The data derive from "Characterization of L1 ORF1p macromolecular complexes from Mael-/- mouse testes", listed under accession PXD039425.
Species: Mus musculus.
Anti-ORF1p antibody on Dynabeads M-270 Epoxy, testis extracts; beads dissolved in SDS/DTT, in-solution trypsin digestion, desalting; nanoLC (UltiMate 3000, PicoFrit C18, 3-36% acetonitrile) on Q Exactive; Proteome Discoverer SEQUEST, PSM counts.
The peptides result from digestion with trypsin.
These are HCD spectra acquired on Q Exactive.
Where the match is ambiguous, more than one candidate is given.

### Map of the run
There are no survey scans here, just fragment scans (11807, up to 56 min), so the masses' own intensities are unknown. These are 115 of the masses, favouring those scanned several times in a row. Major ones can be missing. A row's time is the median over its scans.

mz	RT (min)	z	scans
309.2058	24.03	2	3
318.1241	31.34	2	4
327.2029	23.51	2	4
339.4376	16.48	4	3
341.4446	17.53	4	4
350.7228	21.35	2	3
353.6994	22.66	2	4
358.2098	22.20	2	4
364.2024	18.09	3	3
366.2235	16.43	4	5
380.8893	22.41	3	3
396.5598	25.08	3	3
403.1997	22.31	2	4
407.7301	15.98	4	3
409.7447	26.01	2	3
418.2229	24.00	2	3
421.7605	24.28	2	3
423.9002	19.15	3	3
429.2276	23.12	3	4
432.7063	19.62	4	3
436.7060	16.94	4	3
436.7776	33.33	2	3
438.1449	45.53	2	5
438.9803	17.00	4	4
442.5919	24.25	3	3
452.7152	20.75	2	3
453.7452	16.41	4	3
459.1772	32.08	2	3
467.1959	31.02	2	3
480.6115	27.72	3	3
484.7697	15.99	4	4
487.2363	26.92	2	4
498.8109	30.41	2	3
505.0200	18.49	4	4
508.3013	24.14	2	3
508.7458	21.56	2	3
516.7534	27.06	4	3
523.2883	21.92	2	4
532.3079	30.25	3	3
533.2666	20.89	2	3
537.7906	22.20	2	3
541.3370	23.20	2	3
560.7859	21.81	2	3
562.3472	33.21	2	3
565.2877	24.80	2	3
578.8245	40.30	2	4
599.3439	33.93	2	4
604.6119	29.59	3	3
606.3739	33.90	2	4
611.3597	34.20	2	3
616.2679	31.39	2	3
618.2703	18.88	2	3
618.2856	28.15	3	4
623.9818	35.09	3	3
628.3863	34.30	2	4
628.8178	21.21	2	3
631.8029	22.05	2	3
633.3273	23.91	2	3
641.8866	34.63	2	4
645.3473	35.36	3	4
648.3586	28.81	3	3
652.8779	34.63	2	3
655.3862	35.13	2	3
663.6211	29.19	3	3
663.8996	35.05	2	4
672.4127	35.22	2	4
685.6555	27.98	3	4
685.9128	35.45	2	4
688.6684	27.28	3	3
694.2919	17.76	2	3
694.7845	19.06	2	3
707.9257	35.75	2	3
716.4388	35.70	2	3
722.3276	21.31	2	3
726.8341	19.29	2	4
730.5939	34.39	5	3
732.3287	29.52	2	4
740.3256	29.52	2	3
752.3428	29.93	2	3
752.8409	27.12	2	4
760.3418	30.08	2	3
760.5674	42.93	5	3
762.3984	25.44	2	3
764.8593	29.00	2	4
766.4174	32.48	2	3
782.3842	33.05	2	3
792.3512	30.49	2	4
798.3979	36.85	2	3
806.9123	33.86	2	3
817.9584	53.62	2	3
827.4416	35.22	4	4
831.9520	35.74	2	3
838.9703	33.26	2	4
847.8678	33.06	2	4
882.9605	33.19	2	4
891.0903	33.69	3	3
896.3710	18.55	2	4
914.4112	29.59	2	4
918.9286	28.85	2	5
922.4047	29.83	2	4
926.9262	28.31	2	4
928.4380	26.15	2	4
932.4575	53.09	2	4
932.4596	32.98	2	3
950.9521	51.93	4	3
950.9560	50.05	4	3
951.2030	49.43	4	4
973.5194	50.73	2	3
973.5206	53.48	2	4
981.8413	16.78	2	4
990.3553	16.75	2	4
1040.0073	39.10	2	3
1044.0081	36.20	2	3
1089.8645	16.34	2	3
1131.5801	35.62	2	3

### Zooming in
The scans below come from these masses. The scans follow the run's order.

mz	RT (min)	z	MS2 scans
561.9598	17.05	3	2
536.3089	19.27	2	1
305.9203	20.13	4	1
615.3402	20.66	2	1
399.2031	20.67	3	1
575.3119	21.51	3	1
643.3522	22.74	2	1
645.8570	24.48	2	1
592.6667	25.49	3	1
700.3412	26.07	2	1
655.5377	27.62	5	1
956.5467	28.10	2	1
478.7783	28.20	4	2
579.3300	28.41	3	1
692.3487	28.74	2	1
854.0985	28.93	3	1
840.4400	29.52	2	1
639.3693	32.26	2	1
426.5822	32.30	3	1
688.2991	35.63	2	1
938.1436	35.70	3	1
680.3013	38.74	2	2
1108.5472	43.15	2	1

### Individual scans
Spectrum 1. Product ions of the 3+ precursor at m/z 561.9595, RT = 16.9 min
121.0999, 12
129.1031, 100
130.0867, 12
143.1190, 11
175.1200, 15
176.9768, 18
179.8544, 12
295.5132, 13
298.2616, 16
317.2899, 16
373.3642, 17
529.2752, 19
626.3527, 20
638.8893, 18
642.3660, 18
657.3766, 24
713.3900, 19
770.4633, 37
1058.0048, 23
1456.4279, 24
Candidate peptides:
- KQYKDGNHALEQPR (probable, 90%)
Ions assigned: y1 (175.1200) | y4 (529.2752) | y5 (642.3660) | y6 (713.3900)

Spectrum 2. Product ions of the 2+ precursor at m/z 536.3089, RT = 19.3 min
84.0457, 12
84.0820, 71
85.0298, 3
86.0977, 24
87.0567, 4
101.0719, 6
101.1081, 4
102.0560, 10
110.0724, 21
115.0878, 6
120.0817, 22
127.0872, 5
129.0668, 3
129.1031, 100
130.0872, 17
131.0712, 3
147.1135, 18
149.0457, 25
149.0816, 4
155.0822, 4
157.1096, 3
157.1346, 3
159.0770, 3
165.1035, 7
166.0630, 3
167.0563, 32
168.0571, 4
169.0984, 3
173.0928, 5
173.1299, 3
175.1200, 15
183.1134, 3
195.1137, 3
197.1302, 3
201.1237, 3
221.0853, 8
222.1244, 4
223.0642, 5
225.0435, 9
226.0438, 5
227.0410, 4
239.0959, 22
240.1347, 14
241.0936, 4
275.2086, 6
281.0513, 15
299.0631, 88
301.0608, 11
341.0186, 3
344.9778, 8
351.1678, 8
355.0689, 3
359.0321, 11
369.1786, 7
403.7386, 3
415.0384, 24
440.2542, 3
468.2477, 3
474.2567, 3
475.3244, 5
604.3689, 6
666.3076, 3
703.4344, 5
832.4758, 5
Candidate peptides:
- (-17.03)-QKEVESLKK (confident, 99%)
Ions assigned: a1 (84.0457) | immonium K-NH3 (84.0820) | immonium L/I (86.0977) | immonium Q (101.0719) | immonium K (101.1081) | immonium E (102.0560) | y1-H2O (129.1031) | y1-NH3 (130.0872) | y1 (147.1135) | b2-H2O (222.1244) | b2 (240.1347) | y2 (275.2086) | b3-H2O (351.1678) | b3 (369.1786) | a4 (440.2542) | b4 (468.2477) | y4 (475.3244) | y5 (604.3689) | b6-H2O (666.3076) | y6 (703.4344) | y7 (832.4758)

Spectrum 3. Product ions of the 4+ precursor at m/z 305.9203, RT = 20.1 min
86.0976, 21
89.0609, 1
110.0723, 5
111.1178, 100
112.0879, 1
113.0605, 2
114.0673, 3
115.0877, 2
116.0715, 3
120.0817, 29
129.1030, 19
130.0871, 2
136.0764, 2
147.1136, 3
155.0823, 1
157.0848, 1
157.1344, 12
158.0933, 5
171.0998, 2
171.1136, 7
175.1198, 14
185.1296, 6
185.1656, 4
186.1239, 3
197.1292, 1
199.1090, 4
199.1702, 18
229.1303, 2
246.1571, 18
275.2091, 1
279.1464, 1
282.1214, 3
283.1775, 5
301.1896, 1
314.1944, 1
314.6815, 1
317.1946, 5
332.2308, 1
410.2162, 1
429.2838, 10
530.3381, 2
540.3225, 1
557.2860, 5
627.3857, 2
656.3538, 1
Candidate peptides:
- FKGSHVFTAAR (confident, 99%)
Ions assigned: immonium H (110.0723) | immonium R-NH3 (112.0879) | immonium F (120.0817) | y1-NH3 (158.0933) | y1 (175.1198) | y2-NH3 (229.1303) | y2 (246.1571) | b5++ (279.1464) | GSH internal (282.1214) | y3 (317.1946) | KGSH internal (410.2162) | b5 (557.2860) | b6 (656.3538)

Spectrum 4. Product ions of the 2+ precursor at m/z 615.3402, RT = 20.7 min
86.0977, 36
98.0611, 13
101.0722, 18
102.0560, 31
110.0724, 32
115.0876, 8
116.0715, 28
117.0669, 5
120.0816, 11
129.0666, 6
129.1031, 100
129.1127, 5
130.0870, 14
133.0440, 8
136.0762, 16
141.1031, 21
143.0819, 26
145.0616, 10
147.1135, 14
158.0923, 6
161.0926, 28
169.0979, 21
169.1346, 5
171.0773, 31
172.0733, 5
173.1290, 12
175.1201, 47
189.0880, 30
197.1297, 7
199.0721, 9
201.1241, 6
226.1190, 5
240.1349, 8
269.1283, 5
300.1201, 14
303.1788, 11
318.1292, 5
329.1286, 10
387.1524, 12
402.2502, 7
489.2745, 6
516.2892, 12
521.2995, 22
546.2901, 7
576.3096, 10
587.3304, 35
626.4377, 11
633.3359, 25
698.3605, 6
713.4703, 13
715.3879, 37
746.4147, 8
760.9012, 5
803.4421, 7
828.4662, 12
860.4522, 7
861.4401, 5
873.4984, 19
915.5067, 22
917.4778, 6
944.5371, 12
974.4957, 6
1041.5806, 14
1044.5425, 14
Candidate peptides:
- STPAC(+57.02)SPILRK (confident, 99%)
Ions assigned: immonium L/I (86.0977) | y1-H2O (129.1031) | immonium R (129.1127) | y1-NH3 (130.0870) | immonium C(cam) (133.0440) | y1 (147.1135) | a2 (161.0926) | b2-H2O (171.0773) | b2 (189.0880) | PAC(+57.02) internal (329.1286) | y9++ (521.2995) | y5 (626.4377) | y6 (713.4703) | y7 (873.4984) | y8 (944.5371)

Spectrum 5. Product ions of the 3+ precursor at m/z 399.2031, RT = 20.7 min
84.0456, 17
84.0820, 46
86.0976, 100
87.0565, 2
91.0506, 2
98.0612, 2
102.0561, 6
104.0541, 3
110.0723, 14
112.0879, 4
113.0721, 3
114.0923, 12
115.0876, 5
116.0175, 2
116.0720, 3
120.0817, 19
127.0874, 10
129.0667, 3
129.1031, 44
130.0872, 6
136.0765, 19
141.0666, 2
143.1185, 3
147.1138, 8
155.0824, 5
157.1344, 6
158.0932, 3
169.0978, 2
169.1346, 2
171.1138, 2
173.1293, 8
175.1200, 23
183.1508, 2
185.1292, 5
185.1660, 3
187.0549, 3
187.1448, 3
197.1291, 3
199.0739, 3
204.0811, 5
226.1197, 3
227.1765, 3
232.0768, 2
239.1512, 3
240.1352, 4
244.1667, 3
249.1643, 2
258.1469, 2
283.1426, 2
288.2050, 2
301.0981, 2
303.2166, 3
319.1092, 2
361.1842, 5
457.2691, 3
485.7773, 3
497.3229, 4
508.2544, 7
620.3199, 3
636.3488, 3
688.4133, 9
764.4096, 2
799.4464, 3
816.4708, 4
Candidate peptides:
- C(+57.02)ASIQKFGER (possible, 50%)
- C(+57.02)ASLQKFGER (possible, 50%)
I/L variants: identical fragment masses.
Ions assigned, assuming the first: immonium E-H2O (84.0456) | immonium K-NH3 (84.0820) | immonium L/I (86.0976) | immonium E (102.0561) | immonium R-NH3 (112.0879) | immonium F (120.0817) | y1-NH3 (158.0932) | y1 (175.1200) | a2 (204.0811) | b2 (232.0768) | b3-H2O (301.0981) | b3 (319.1092) | y3 (361.1842) | y4 (508.2544) | y5 (636.3488) | y6 (764.4096)

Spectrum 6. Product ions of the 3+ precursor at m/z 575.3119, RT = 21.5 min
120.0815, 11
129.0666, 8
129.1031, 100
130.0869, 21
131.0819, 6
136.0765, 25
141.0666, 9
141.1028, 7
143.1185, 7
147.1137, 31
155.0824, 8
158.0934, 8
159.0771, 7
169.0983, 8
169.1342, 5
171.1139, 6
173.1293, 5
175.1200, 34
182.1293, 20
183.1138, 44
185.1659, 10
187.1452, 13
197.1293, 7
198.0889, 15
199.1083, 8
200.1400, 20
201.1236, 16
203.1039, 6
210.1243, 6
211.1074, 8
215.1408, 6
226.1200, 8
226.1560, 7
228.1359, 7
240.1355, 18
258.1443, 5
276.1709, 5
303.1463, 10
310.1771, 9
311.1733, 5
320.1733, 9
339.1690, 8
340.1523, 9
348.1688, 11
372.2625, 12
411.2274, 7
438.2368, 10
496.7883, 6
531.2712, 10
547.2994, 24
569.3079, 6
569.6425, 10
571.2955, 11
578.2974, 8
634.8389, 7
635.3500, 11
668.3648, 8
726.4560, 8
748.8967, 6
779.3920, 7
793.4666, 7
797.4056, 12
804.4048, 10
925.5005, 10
Candidate peptides:
- QVEVLTEKEEKTYK (confident, 99%)
Ions assigned: y1-H2O (129.1031) | y1-NH3 (130.0869) | immonium Y (136.0765) | y1 (147.1137) | a2 (200.1400) | b2-H2O (210.1243) | b2-NH3 (211.1074) | b2 (228.1359) | y2 (310.1771) | b3-H2O (339.1690) | b3-NH3 (340.1523) | y3 (411.2274) | b4-H2O (438.2368) | prec-H2O+++ (569.3079) | prec-NH3+++ (569.6425) | y9++ (578.2974) | y10++ (634.8389) | y5 (668.3648) | y12++ (748.8967) | y6-H2O (779.3920) | y6 (797.4056) | y7 (925.5005)

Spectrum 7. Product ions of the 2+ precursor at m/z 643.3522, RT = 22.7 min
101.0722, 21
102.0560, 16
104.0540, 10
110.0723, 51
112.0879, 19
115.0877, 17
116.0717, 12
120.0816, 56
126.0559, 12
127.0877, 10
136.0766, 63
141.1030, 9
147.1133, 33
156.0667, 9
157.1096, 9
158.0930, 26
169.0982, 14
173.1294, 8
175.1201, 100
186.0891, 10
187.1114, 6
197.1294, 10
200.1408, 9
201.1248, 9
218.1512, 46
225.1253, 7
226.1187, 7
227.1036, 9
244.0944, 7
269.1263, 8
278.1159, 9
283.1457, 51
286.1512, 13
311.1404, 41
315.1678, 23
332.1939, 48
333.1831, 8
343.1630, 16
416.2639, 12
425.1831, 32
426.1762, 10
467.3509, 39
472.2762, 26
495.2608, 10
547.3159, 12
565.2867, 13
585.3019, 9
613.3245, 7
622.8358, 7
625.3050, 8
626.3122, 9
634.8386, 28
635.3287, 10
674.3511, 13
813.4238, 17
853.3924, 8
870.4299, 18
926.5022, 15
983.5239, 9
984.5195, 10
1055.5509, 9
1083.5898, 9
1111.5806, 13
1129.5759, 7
Candidate peptides:
- RQ(+0.98)AELEAAIQR (possible, 60%)
- VNELREELQR (unlikely, 15%)
- REEQKAQLQR (unlikely, 5%)
- another sequence or form (unlikely, 20%)
The fragments do not clearly separate these candidates.
Ions assigned, assuming the first: immonium Q (101.0722) | immonium E (102.0560) | immonium R-NH3 (112.0879) | y1-H2O (157.1096) | y1-NH3 (158.0930) | y1 (175.1201) | b2-NH3 (269.1263) | b2 (286.1512) | y3 (416.2639) | y10++ (565.2867) | prec-NH3++ (634.8386) | b8-NH3 (853.3924) | b8 (870.4299) | b9 (983.5239) | b9 isotope (984.5195) | a10 (1083.5898) | b10 (1111.5806) | y10 (1129.5759)

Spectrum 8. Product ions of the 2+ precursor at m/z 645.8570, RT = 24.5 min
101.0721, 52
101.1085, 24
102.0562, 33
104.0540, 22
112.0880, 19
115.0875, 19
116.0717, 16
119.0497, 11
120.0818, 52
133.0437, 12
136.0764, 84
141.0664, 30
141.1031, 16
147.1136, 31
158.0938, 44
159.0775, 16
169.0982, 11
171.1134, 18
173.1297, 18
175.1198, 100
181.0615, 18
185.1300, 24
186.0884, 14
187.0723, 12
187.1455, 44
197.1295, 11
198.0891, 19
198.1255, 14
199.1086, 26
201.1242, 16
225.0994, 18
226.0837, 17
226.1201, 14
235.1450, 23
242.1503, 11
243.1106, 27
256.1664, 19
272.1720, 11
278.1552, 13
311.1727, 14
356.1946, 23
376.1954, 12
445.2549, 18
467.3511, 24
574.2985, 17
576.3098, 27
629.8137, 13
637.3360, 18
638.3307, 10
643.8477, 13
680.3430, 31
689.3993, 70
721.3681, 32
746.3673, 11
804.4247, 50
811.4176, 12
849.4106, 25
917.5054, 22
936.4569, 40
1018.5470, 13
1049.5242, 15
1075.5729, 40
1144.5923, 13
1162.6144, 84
Candidate peptides:
- KSGTIDLSISNR (confident, 99%)
Ions assigned: a1 (101.1085) | immonium R-NH3 (112.0880) | y1-NH3 (158.0938) | y1 (175.1198) | b2-H2O (198.1255) | b2-NH3 (199.1086) | b4-H2O (356.1946) | y3 (376.1954) | y5 (576.3098) | prec-NH3++ (637.3360) | y6 (689.3993) | y7 (804.4247) | y8 (917.5054) | y9 (1018.5470) | y10 (1075.5729) | y11-H2O (1144.5923) | y11 (1162.6144)

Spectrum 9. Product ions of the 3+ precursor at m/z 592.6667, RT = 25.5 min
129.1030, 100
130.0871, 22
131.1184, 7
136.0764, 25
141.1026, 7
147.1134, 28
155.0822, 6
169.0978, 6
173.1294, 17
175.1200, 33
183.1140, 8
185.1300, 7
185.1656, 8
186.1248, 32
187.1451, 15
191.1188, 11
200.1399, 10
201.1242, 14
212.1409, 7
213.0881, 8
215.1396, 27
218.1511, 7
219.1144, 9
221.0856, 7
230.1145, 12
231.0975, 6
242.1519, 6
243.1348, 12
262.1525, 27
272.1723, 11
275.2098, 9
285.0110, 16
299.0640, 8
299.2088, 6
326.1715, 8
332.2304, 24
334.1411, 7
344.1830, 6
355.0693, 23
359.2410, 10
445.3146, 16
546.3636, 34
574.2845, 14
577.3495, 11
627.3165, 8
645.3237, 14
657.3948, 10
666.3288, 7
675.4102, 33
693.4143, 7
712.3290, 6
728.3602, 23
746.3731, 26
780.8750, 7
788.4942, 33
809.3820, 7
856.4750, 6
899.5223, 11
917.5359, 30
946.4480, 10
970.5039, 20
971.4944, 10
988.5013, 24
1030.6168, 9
Candidate peptides:
- KTQSEATLEIETLGKK (confident, 99%)
Ions assigned: y1-H2O (129.1030) | y1-NH3 (130.0871) | y1 (147.1134) | b2-H2O (212.1409) | y2 (275.2098) | LGK internal (299.2088) | TLE-H2O internal (326.1715) | y3 (332.2304) | TLE internal (344.1830) | y4 (445.3146) | y5 (546.3636) | b5 (574.2845) | b6-H2O (627.3165) | b6 (645.3237) | y6-H2O (657.3948) | y6 (675.4102) | b7-H2O (728.3602) | b7 (746.3731) | y7 (788.4942) | y8-H2O (899.5223) | y8 (917.5359) | b9 (988.5013) | y9 (1030.6168)

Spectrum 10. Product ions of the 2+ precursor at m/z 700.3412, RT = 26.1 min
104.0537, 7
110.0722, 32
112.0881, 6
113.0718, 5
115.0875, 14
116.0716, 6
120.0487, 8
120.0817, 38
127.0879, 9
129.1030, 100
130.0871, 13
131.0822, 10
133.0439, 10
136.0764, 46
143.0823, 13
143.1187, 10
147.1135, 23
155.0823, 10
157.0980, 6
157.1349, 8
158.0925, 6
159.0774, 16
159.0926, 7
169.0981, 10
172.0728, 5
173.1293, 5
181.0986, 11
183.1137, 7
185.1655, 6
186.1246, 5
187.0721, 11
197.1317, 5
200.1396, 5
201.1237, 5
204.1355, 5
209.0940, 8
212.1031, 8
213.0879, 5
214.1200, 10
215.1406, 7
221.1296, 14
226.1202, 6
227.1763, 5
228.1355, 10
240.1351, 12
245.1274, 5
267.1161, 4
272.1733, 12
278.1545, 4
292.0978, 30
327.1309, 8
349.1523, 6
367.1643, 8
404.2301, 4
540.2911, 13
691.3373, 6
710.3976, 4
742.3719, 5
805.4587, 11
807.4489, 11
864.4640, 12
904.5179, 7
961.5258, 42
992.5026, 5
Candidate peptides:
- SGM(+15.99)FPGPGLGPNPR (probable, 90%)
Ions assigned: immonium M (104.0537) | immonium R-NH3 (112.0881) | immonium F (120.0817) | y1-NH3 (158.0925) | GPG internal (212.1031) | GLG internal (228.1355) | y2 (272.1733) | b3 (292.0978) | y8++ (404.2301) | y5 (540.2911) | prec-H2O++ (691.3373) | y7 (710.3976) | y8 (807.4489) | y10 (961.5258)

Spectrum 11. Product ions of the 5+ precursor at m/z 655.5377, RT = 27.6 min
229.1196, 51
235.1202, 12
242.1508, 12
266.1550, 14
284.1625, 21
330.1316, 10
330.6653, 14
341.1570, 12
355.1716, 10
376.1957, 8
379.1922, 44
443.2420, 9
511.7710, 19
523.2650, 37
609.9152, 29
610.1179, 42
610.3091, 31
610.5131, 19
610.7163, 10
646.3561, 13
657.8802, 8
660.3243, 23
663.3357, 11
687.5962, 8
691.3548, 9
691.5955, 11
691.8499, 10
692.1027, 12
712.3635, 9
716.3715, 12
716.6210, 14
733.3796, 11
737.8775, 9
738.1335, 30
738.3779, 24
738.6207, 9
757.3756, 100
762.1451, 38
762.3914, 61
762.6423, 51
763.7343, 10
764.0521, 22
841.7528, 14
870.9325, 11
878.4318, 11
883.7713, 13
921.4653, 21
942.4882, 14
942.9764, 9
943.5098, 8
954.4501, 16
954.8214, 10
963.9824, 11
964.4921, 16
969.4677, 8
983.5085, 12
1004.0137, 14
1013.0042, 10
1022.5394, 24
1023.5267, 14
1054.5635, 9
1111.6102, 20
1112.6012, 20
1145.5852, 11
Candidate peptides:
- VEPSVLQVNRDVLDEESRADHKPHFNSR (probable, 90%)
Ions assigned: b2 (229.1196) | PSV internal (284.1625) | y5++ (330.6653) | y3 (376.1957) | y6++ (379.1922) | y7++ (443.2420) | y8++ (511.7710) | y4 (523.2650) | y26^5 (609.9152) | y26^5 isotope (610.1179) | y5 (660.3243) | y6 (757.3756) | y22+++ (883.7713) | y23+++ (921.4653) | y16++ (969.4677) | y25+++ (983.5085) | y8 (1022.5394)

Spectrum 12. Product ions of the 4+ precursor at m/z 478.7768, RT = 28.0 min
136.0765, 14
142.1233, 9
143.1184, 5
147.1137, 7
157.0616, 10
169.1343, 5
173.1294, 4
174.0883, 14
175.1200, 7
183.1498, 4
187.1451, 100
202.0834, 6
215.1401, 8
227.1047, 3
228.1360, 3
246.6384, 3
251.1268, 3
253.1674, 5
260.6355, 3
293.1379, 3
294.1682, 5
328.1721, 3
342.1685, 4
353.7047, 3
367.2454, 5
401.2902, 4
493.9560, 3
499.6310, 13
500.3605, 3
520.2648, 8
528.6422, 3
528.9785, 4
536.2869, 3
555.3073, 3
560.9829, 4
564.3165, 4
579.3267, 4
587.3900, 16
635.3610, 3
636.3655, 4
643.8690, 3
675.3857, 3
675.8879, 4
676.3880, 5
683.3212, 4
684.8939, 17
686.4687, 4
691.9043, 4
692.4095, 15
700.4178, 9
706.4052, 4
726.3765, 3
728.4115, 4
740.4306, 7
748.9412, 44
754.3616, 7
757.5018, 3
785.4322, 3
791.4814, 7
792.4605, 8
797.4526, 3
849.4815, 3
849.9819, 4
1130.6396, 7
Candidate peptides:
- TINSPLRPNQVIRFEK (confident, 99%)
Ions assigned: y1 (147.1137) | NS-CO internal (174.0883) | a2 (187.1451) | NS internal (202.0834) | b2 (215.1401) | IN internal (228.1360) | PLR internal (367.2454) | y12+++ (499.6310) | y13+++ (528.6422) | y13+++ isotope (528.9785) | y4 (579.3267) | y10-NH3++ (635.3610) | y10++ (643.8690) | y5-NH3 (675.3857) | y11-NH3++ (691.9043) | y5 (692.4095) | y11++ (700.4178) | PLRPNQ internal (706.4052) | y12-NH3++ (740.4306) | y12++ (748.9412) | y6 (791.4814) | y13++ (792.4605) | y14++ (849.4815) | y14++ isotope (849.9819) | y9 (1130.6396)

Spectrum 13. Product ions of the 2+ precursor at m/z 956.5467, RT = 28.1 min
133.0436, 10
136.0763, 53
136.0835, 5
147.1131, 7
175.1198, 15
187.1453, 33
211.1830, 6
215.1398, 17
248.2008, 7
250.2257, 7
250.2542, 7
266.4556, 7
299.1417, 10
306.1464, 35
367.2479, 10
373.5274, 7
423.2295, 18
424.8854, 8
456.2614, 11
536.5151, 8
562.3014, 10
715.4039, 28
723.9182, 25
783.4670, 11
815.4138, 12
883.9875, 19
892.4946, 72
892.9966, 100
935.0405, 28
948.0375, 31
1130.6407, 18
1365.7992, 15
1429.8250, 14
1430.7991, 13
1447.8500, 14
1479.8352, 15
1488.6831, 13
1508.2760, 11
The same neutral mass as scan 12, at another charge and at about the same time. Shared peaks include scan 12's b2, y1 and y9.
Candidate peptides:
- TINSPLRPNQVIRFEK (probable, 90%)
Ions assigned: y1 (147.1131) | a2 (187.1453) | b2 (215.1398) | PLR internal (367.2479) | y3 (423.2295) | y4-NH3 (562.3014) | prec-NH3++ (948.0375) | y9 (1130.6407) | y12-NH3 (1479.8352)

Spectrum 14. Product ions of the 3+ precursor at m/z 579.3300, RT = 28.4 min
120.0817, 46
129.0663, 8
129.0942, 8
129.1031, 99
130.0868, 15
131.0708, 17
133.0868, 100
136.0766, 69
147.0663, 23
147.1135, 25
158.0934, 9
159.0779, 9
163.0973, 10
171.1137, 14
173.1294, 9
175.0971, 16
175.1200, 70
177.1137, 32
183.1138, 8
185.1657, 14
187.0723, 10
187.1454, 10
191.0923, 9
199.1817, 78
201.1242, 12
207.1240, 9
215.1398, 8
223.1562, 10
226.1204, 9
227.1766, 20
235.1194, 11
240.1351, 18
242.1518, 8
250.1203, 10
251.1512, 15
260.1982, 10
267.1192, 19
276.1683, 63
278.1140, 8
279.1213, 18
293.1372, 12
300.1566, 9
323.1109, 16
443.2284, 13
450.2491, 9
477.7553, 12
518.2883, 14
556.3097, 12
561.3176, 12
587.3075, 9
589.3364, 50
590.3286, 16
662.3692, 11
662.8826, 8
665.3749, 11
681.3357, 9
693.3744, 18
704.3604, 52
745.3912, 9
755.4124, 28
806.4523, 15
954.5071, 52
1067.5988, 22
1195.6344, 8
Candidate peptides:
- LLGEKQLHIDALETR (confident, 99%)
Ions assigned: y1-NH3 (158.0934) | y1 (175.1200) | a2 (199.1817) | b2 (227.1766) | y2 (276.1683) | LGE internal (300.1566) | GEKQ internal (443.2284) | y8++ (477.7553) | y4 (518.2883) | y5 (589.3364) | y11++ (662.3692) | y6 (704.3604) | y13++ (755.4124) | y8 (954.5071) | y9 (1067.5988) | y10 (1195.6344)

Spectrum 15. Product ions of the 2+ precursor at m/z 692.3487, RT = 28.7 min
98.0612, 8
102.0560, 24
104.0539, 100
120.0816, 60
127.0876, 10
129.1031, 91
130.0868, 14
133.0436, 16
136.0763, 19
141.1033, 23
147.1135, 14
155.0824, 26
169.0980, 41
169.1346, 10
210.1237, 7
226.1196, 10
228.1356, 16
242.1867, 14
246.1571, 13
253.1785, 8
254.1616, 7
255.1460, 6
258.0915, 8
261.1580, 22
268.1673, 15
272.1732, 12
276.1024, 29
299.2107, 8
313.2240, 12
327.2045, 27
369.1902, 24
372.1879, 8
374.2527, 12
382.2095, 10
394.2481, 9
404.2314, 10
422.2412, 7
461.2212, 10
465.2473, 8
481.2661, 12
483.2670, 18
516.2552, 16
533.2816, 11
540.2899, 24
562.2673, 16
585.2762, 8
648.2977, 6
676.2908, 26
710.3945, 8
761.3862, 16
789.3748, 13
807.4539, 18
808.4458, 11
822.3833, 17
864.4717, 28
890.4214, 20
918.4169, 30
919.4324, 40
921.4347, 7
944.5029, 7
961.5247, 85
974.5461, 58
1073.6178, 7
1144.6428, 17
Against scan 10, this peptide measures about 15.98 Da lighter. Recurring here: scan 10's y2, y5, y7, y8, y8++ and y10.
Candidate peptides:
- SGMFPGPGLGPNPR (confident, 99%)
Ions assigned: immonium M (104.0539) | immonium F (120.0816) | GLG internal (228.1356) | y2-H2O (254.1616) | y2-NH3 (255.1460) | b3-H2O (258.0915) | PGL internal (268.1673) | y2 (272.1732) | b3 (276.1024) | y3-NH3 (369.1902) | LGPN internal (382.2095) | y8++ (404.2314) | PGPGL internal (422.2412) | y10++ (481.2661) | y4 (483.2670) | y5 (540.2899) | y7 (710.3945) | y8 (807.4539) | y9 (864.4717) | y10-NH3 (944.5029) | y10 (961.5247)

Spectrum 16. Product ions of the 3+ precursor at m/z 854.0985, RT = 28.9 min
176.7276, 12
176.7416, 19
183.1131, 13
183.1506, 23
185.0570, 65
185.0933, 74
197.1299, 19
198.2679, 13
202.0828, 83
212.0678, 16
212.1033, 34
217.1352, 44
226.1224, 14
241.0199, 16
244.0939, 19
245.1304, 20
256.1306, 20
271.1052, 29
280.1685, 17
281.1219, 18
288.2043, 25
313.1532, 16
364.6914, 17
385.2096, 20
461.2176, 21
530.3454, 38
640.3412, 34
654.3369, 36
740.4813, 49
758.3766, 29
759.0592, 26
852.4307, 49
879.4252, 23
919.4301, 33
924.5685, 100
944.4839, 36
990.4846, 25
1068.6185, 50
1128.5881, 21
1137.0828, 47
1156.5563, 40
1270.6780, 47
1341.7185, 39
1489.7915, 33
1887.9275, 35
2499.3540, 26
Candidate peptides:
- NSSPSISPNTSFASDGSPSPLGGIKR (probable, 90%)
Ions assigned: b2-NH3 (185.0570) | b2 (202.0828) | b3-H2O (271.1052) | PNT internal (313.1532) | SPSI internal (385.2096) | y5 (530.3454) | y7 (740.4813) | y9 (924.5685) | y19++ (944.4839) | y11 (1068.6185) | y13 (1270.6780) | y14 (1341.7185)

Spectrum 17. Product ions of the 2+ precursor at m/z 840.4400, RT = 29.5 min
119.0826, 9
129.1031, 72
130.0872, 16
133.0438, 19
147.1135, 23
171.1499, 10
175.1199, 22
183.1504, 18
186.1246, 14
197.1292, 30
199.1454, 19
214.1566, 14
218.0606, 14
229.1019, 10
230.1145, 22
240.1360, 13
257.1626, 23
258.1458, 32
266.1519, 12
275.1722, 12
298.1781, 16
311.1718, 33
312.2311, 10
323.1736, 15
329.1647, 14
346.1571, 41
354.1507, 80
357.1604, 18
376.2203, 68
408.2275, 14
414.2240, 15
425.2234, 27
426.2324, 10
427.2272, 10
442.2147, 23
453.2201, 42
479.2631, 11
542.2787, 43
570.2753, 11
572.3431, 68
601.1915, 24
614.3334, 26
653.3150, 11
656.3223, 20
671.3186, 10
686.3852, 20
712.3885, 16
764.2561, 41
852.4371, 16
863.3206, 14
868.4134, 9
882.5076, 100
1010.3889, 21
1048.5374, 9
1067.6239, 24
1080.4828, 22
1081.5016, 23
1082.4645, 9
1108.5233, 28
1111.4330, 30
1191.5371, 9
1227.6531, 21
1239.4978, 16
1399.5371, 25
Candidate peptides: unknown

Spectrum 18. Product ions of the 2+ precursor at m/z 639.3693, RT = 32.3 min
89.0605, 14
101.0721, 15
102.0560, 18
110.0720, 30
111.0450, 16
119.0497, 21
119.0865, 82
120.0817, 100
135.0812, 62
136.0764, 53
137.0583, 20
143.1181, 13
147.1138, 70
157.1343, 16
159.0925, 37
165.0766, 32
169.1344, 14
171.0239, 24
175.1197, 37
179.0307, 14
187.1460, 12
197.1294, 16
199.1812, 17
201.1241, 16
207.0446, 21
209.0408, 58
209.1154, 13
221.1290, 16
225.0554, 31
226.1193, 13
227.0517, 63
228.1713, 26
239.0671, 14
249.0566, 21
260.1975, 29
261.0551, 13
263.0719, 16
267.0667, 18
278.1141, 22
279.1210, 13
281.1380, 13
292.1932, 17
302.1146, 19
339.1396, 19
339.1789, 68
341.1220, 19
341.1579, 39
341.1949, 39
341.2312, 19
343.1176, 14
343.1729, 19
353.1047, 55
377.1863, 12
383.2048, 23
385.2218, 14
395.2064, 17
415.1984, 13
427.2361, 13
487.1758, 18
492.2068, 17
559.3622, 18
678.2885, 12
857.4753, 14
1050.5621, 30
Candidate peptides:
- VKNYVDWILK (probable, 90%)
Ions assigned: immonium Y (136.0764) | y1 (147.1138) | immonium W (159.0925) | b2 (228.1713) | y2 (260.1975) | y4 (559.3622) | y8 (1050.5621)

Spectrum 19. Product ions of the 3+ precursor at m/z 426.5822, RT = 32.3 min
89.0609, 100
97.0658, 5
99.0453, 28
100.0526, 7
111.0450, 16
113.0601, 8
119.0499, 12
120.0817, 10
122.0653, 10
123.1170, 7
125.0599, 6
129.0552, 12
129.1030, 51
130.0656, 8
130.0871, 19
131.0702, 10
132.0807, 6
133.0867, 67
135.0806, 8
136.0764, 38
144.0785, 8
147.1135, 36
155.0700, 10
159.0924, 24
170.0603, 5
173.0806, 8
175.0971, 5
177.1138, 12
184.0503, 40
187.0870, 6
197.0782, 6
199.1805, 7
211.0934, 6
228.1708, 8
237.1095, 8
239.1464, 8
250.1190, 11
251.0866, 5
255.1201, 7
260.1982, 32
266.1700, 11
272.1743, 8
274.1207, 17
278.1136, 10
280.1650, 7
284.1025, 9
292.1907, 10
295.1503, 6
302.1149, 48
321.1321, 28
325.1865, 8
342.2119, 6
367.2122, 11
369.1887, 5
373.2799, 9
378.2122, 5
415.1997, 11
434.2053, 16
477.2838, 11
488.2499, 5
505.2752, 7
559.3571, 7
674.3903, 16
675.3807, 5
Same neutral mass as scan 18, at another charge and at about the same time. The peaks in common include scan 18's b2, y1, y2 and y4.
Candidate peptides:
- VKNYVDWILK (confident, 99%)
Ions assigned: y1-H2O (129.1030) | y1-NH3 (130.0871) | immonium Y (136.0764) | y1 (147.1135) | immonium W (159.0924) | b2 (228.1708) | y2 (260.1982) | b3-NH3 (325.1865) | b3 (342.2119) | y3 (373.2799) | DWI internal (415.1997) | a4 (477.2838) | b4-NH3 (488.2499) | b4 (505.2752) | y4 (559.3571) | y5 (674.3903)

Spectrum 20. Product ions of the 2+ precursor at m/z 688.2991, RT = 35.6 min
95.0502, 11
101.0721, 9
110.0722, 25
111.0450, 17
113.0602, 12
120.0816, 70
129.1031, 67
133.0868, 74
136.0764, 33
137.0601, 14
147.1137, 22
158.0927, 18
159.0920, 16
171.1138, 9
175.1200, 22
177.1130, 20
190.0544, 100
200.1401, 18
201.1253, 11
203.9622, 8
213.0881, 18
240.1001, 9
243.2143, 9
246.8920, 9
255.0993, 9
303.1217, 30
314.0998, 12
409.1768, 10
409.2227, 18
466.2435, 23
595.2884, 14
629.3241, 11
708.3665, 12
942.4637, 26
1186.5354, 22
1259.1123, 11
Candidate peptides:
- (+42.01)-M(+15.99)EDSFLESFGR (confident, 99%)
Ions assigned: immonium F (120.0816) | y1-NH3 (158.0927) | y1 (175.1200) | b1 (190.0544) | b2-CH4SO (255.0993) | y4 (466.2435) | y5 (595.2884) | y6 (708.3665) | y8 (942.4637) | y10 (1186.5354)

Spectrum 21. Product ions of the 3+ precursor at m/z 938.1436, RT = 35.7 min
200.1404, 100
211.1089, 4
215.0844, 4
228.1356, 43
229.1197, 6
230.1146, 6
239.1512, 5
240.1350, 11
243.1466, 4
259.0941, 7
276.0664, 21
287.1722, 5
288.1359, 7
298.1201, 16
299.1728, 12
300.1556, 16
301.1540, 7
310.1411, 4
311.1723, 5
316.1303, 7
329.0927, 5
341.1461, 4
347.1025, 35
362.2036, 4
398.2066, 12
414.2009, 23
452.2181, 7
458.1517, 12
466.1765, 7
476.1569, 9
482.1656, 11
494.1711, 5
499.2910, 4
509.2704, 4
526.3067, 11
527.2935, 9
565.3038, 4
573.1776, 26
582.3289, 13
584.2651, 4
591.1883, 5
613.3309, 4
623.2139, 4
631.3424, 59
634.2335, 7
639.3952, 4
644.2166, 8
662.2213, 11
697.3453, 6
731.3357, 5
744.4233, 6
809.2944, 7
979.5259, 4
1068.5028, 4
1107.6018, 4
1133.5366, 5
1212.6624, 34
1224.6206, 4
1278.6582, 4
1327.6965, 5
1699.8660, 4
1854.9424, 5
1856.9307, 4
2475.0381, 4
Candidate peptides:
- NIADLMTQAGVEELDPENKIPTAQKS (probable, 90%)
Ions assigned: a2 (200.1404) | b2-NH3 (211.1089) | b2 (228.1356) | DL internal (229.1197) | TQ internal (230.1146) | NK internal (243.1466) | EE internal (259.0941) | b3 (299.1728) | IAD internal (300.1556) | TQA internal (301.1540) | PEN internal (341.1461) | y3 (362.2036) | PTAQ internal (398.2066) | b4 (414.2009) | b5-H2O (509.2704) | PENKI internal (582.3289) | y6-H2O (613.3309) | y6 (631.3424) | y7 (744.4233) | y11 (1212.6624) | y12 (1327.6965) | y17 (1854.9424)

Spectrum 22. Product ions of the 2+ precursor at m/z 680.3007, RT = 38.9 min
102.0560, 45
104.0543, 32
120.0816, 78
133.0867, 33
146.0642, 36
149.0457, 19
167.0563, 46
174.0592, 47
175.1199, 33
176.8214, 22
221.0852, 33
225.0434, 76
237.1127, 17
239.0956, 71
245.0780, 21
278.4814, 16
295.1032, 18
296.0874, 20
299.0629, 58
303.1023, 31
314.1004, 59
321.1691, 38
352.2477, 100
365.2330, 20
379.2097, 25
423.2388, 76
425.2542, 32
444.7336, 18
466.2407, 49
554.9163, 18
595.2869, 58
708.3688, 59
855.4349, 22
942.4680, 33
Relative to scan 20, this peptide measures about 16.00 Da lighter. The peaks in common include that scan's y1, y4, y5, y6 and y8. Moved by the same mass: scan 20's b1 to 174.0592.
Candidate peptides:
- (+42.01)-MEDSFLESFGR (confident, 99%)
Ions assigned: immonium E (102.0560) | immonium M (104.0543) | immonium F (120.0816) | a1 (146.0642) | b1 (174.0592) | y1 (175.1199) | b2 (303.1023) | y3 (379.2097) | y4 (466.2407) | y5 (595.2869) | y6 (708.3688) | y7 (855.4349) | y8 (942.4680)

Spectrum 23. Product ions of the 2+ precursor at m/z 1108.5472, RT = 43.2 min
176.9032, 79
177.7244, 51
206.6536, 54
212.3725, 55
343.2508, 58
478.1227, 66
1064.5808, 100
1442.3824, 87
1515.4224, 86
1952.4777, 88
Candidate peptides:
- RPMTQM(+15.99)DFENTKQYVRR (unlikely, 15%)
- RPM(+15.99)TQMDFENTKQYVRR (unlikely, 10%)
- another sequence or form (likely, 75%)
Localization is not certain.
Ions assigned, assuming the first: y8 (1064.5808)

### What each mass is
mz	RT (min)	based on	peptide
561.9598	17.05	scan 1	KQYKDGNHALEQPR
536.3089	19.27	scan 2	(-17.03)-QKEVESLKK
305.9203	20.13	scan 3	FKGSHVFTAAR
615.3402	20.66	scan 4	STPAC(+57.02)SPILRK
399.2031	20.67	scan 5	C(+57.02)ASIQKFGER (I or L uncertain)
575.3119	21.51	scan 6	QVEVLTEKEEKTYK
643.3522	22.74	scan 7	RQ(+0.98)AELEAAIQR (uncertain)
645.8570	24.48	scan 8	KSGTIDLSISNR
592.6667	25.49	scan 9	KTQSEATLEIETLGKK
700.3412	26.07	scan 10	SGM(+15.99)FPGPGLGPNPR
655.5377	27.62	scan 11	VEPSVLQVNRDVLDEESRADHKPHFNSR
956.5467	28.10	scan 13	TINSPLRPNQVIRFEK
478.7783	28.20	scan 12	TINSPLRPNQVIRFEK
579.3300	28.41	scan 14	LLGEKQLHIDALETR
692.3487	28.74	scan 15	SGMFPGPGLGPNPR
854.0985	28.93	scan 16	NSSPSISPNTSFASDGSPSPLGGIKR
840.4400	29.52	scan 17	unknown
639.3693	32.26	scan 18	VKNYVDWILK
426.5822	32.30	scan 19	VKNYVDWILK
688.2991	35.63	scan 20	(+42.01)-M(+15.99)EDSFLESFGR
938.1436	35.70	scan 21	NIADLMTQAGVEELDPENKIPTAQKS
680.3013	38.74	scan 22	(+42.01)-MEDSFLESFGR
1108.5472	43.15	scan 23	RPMTQM(+15.99)DFENTKQYVRR (only a guess)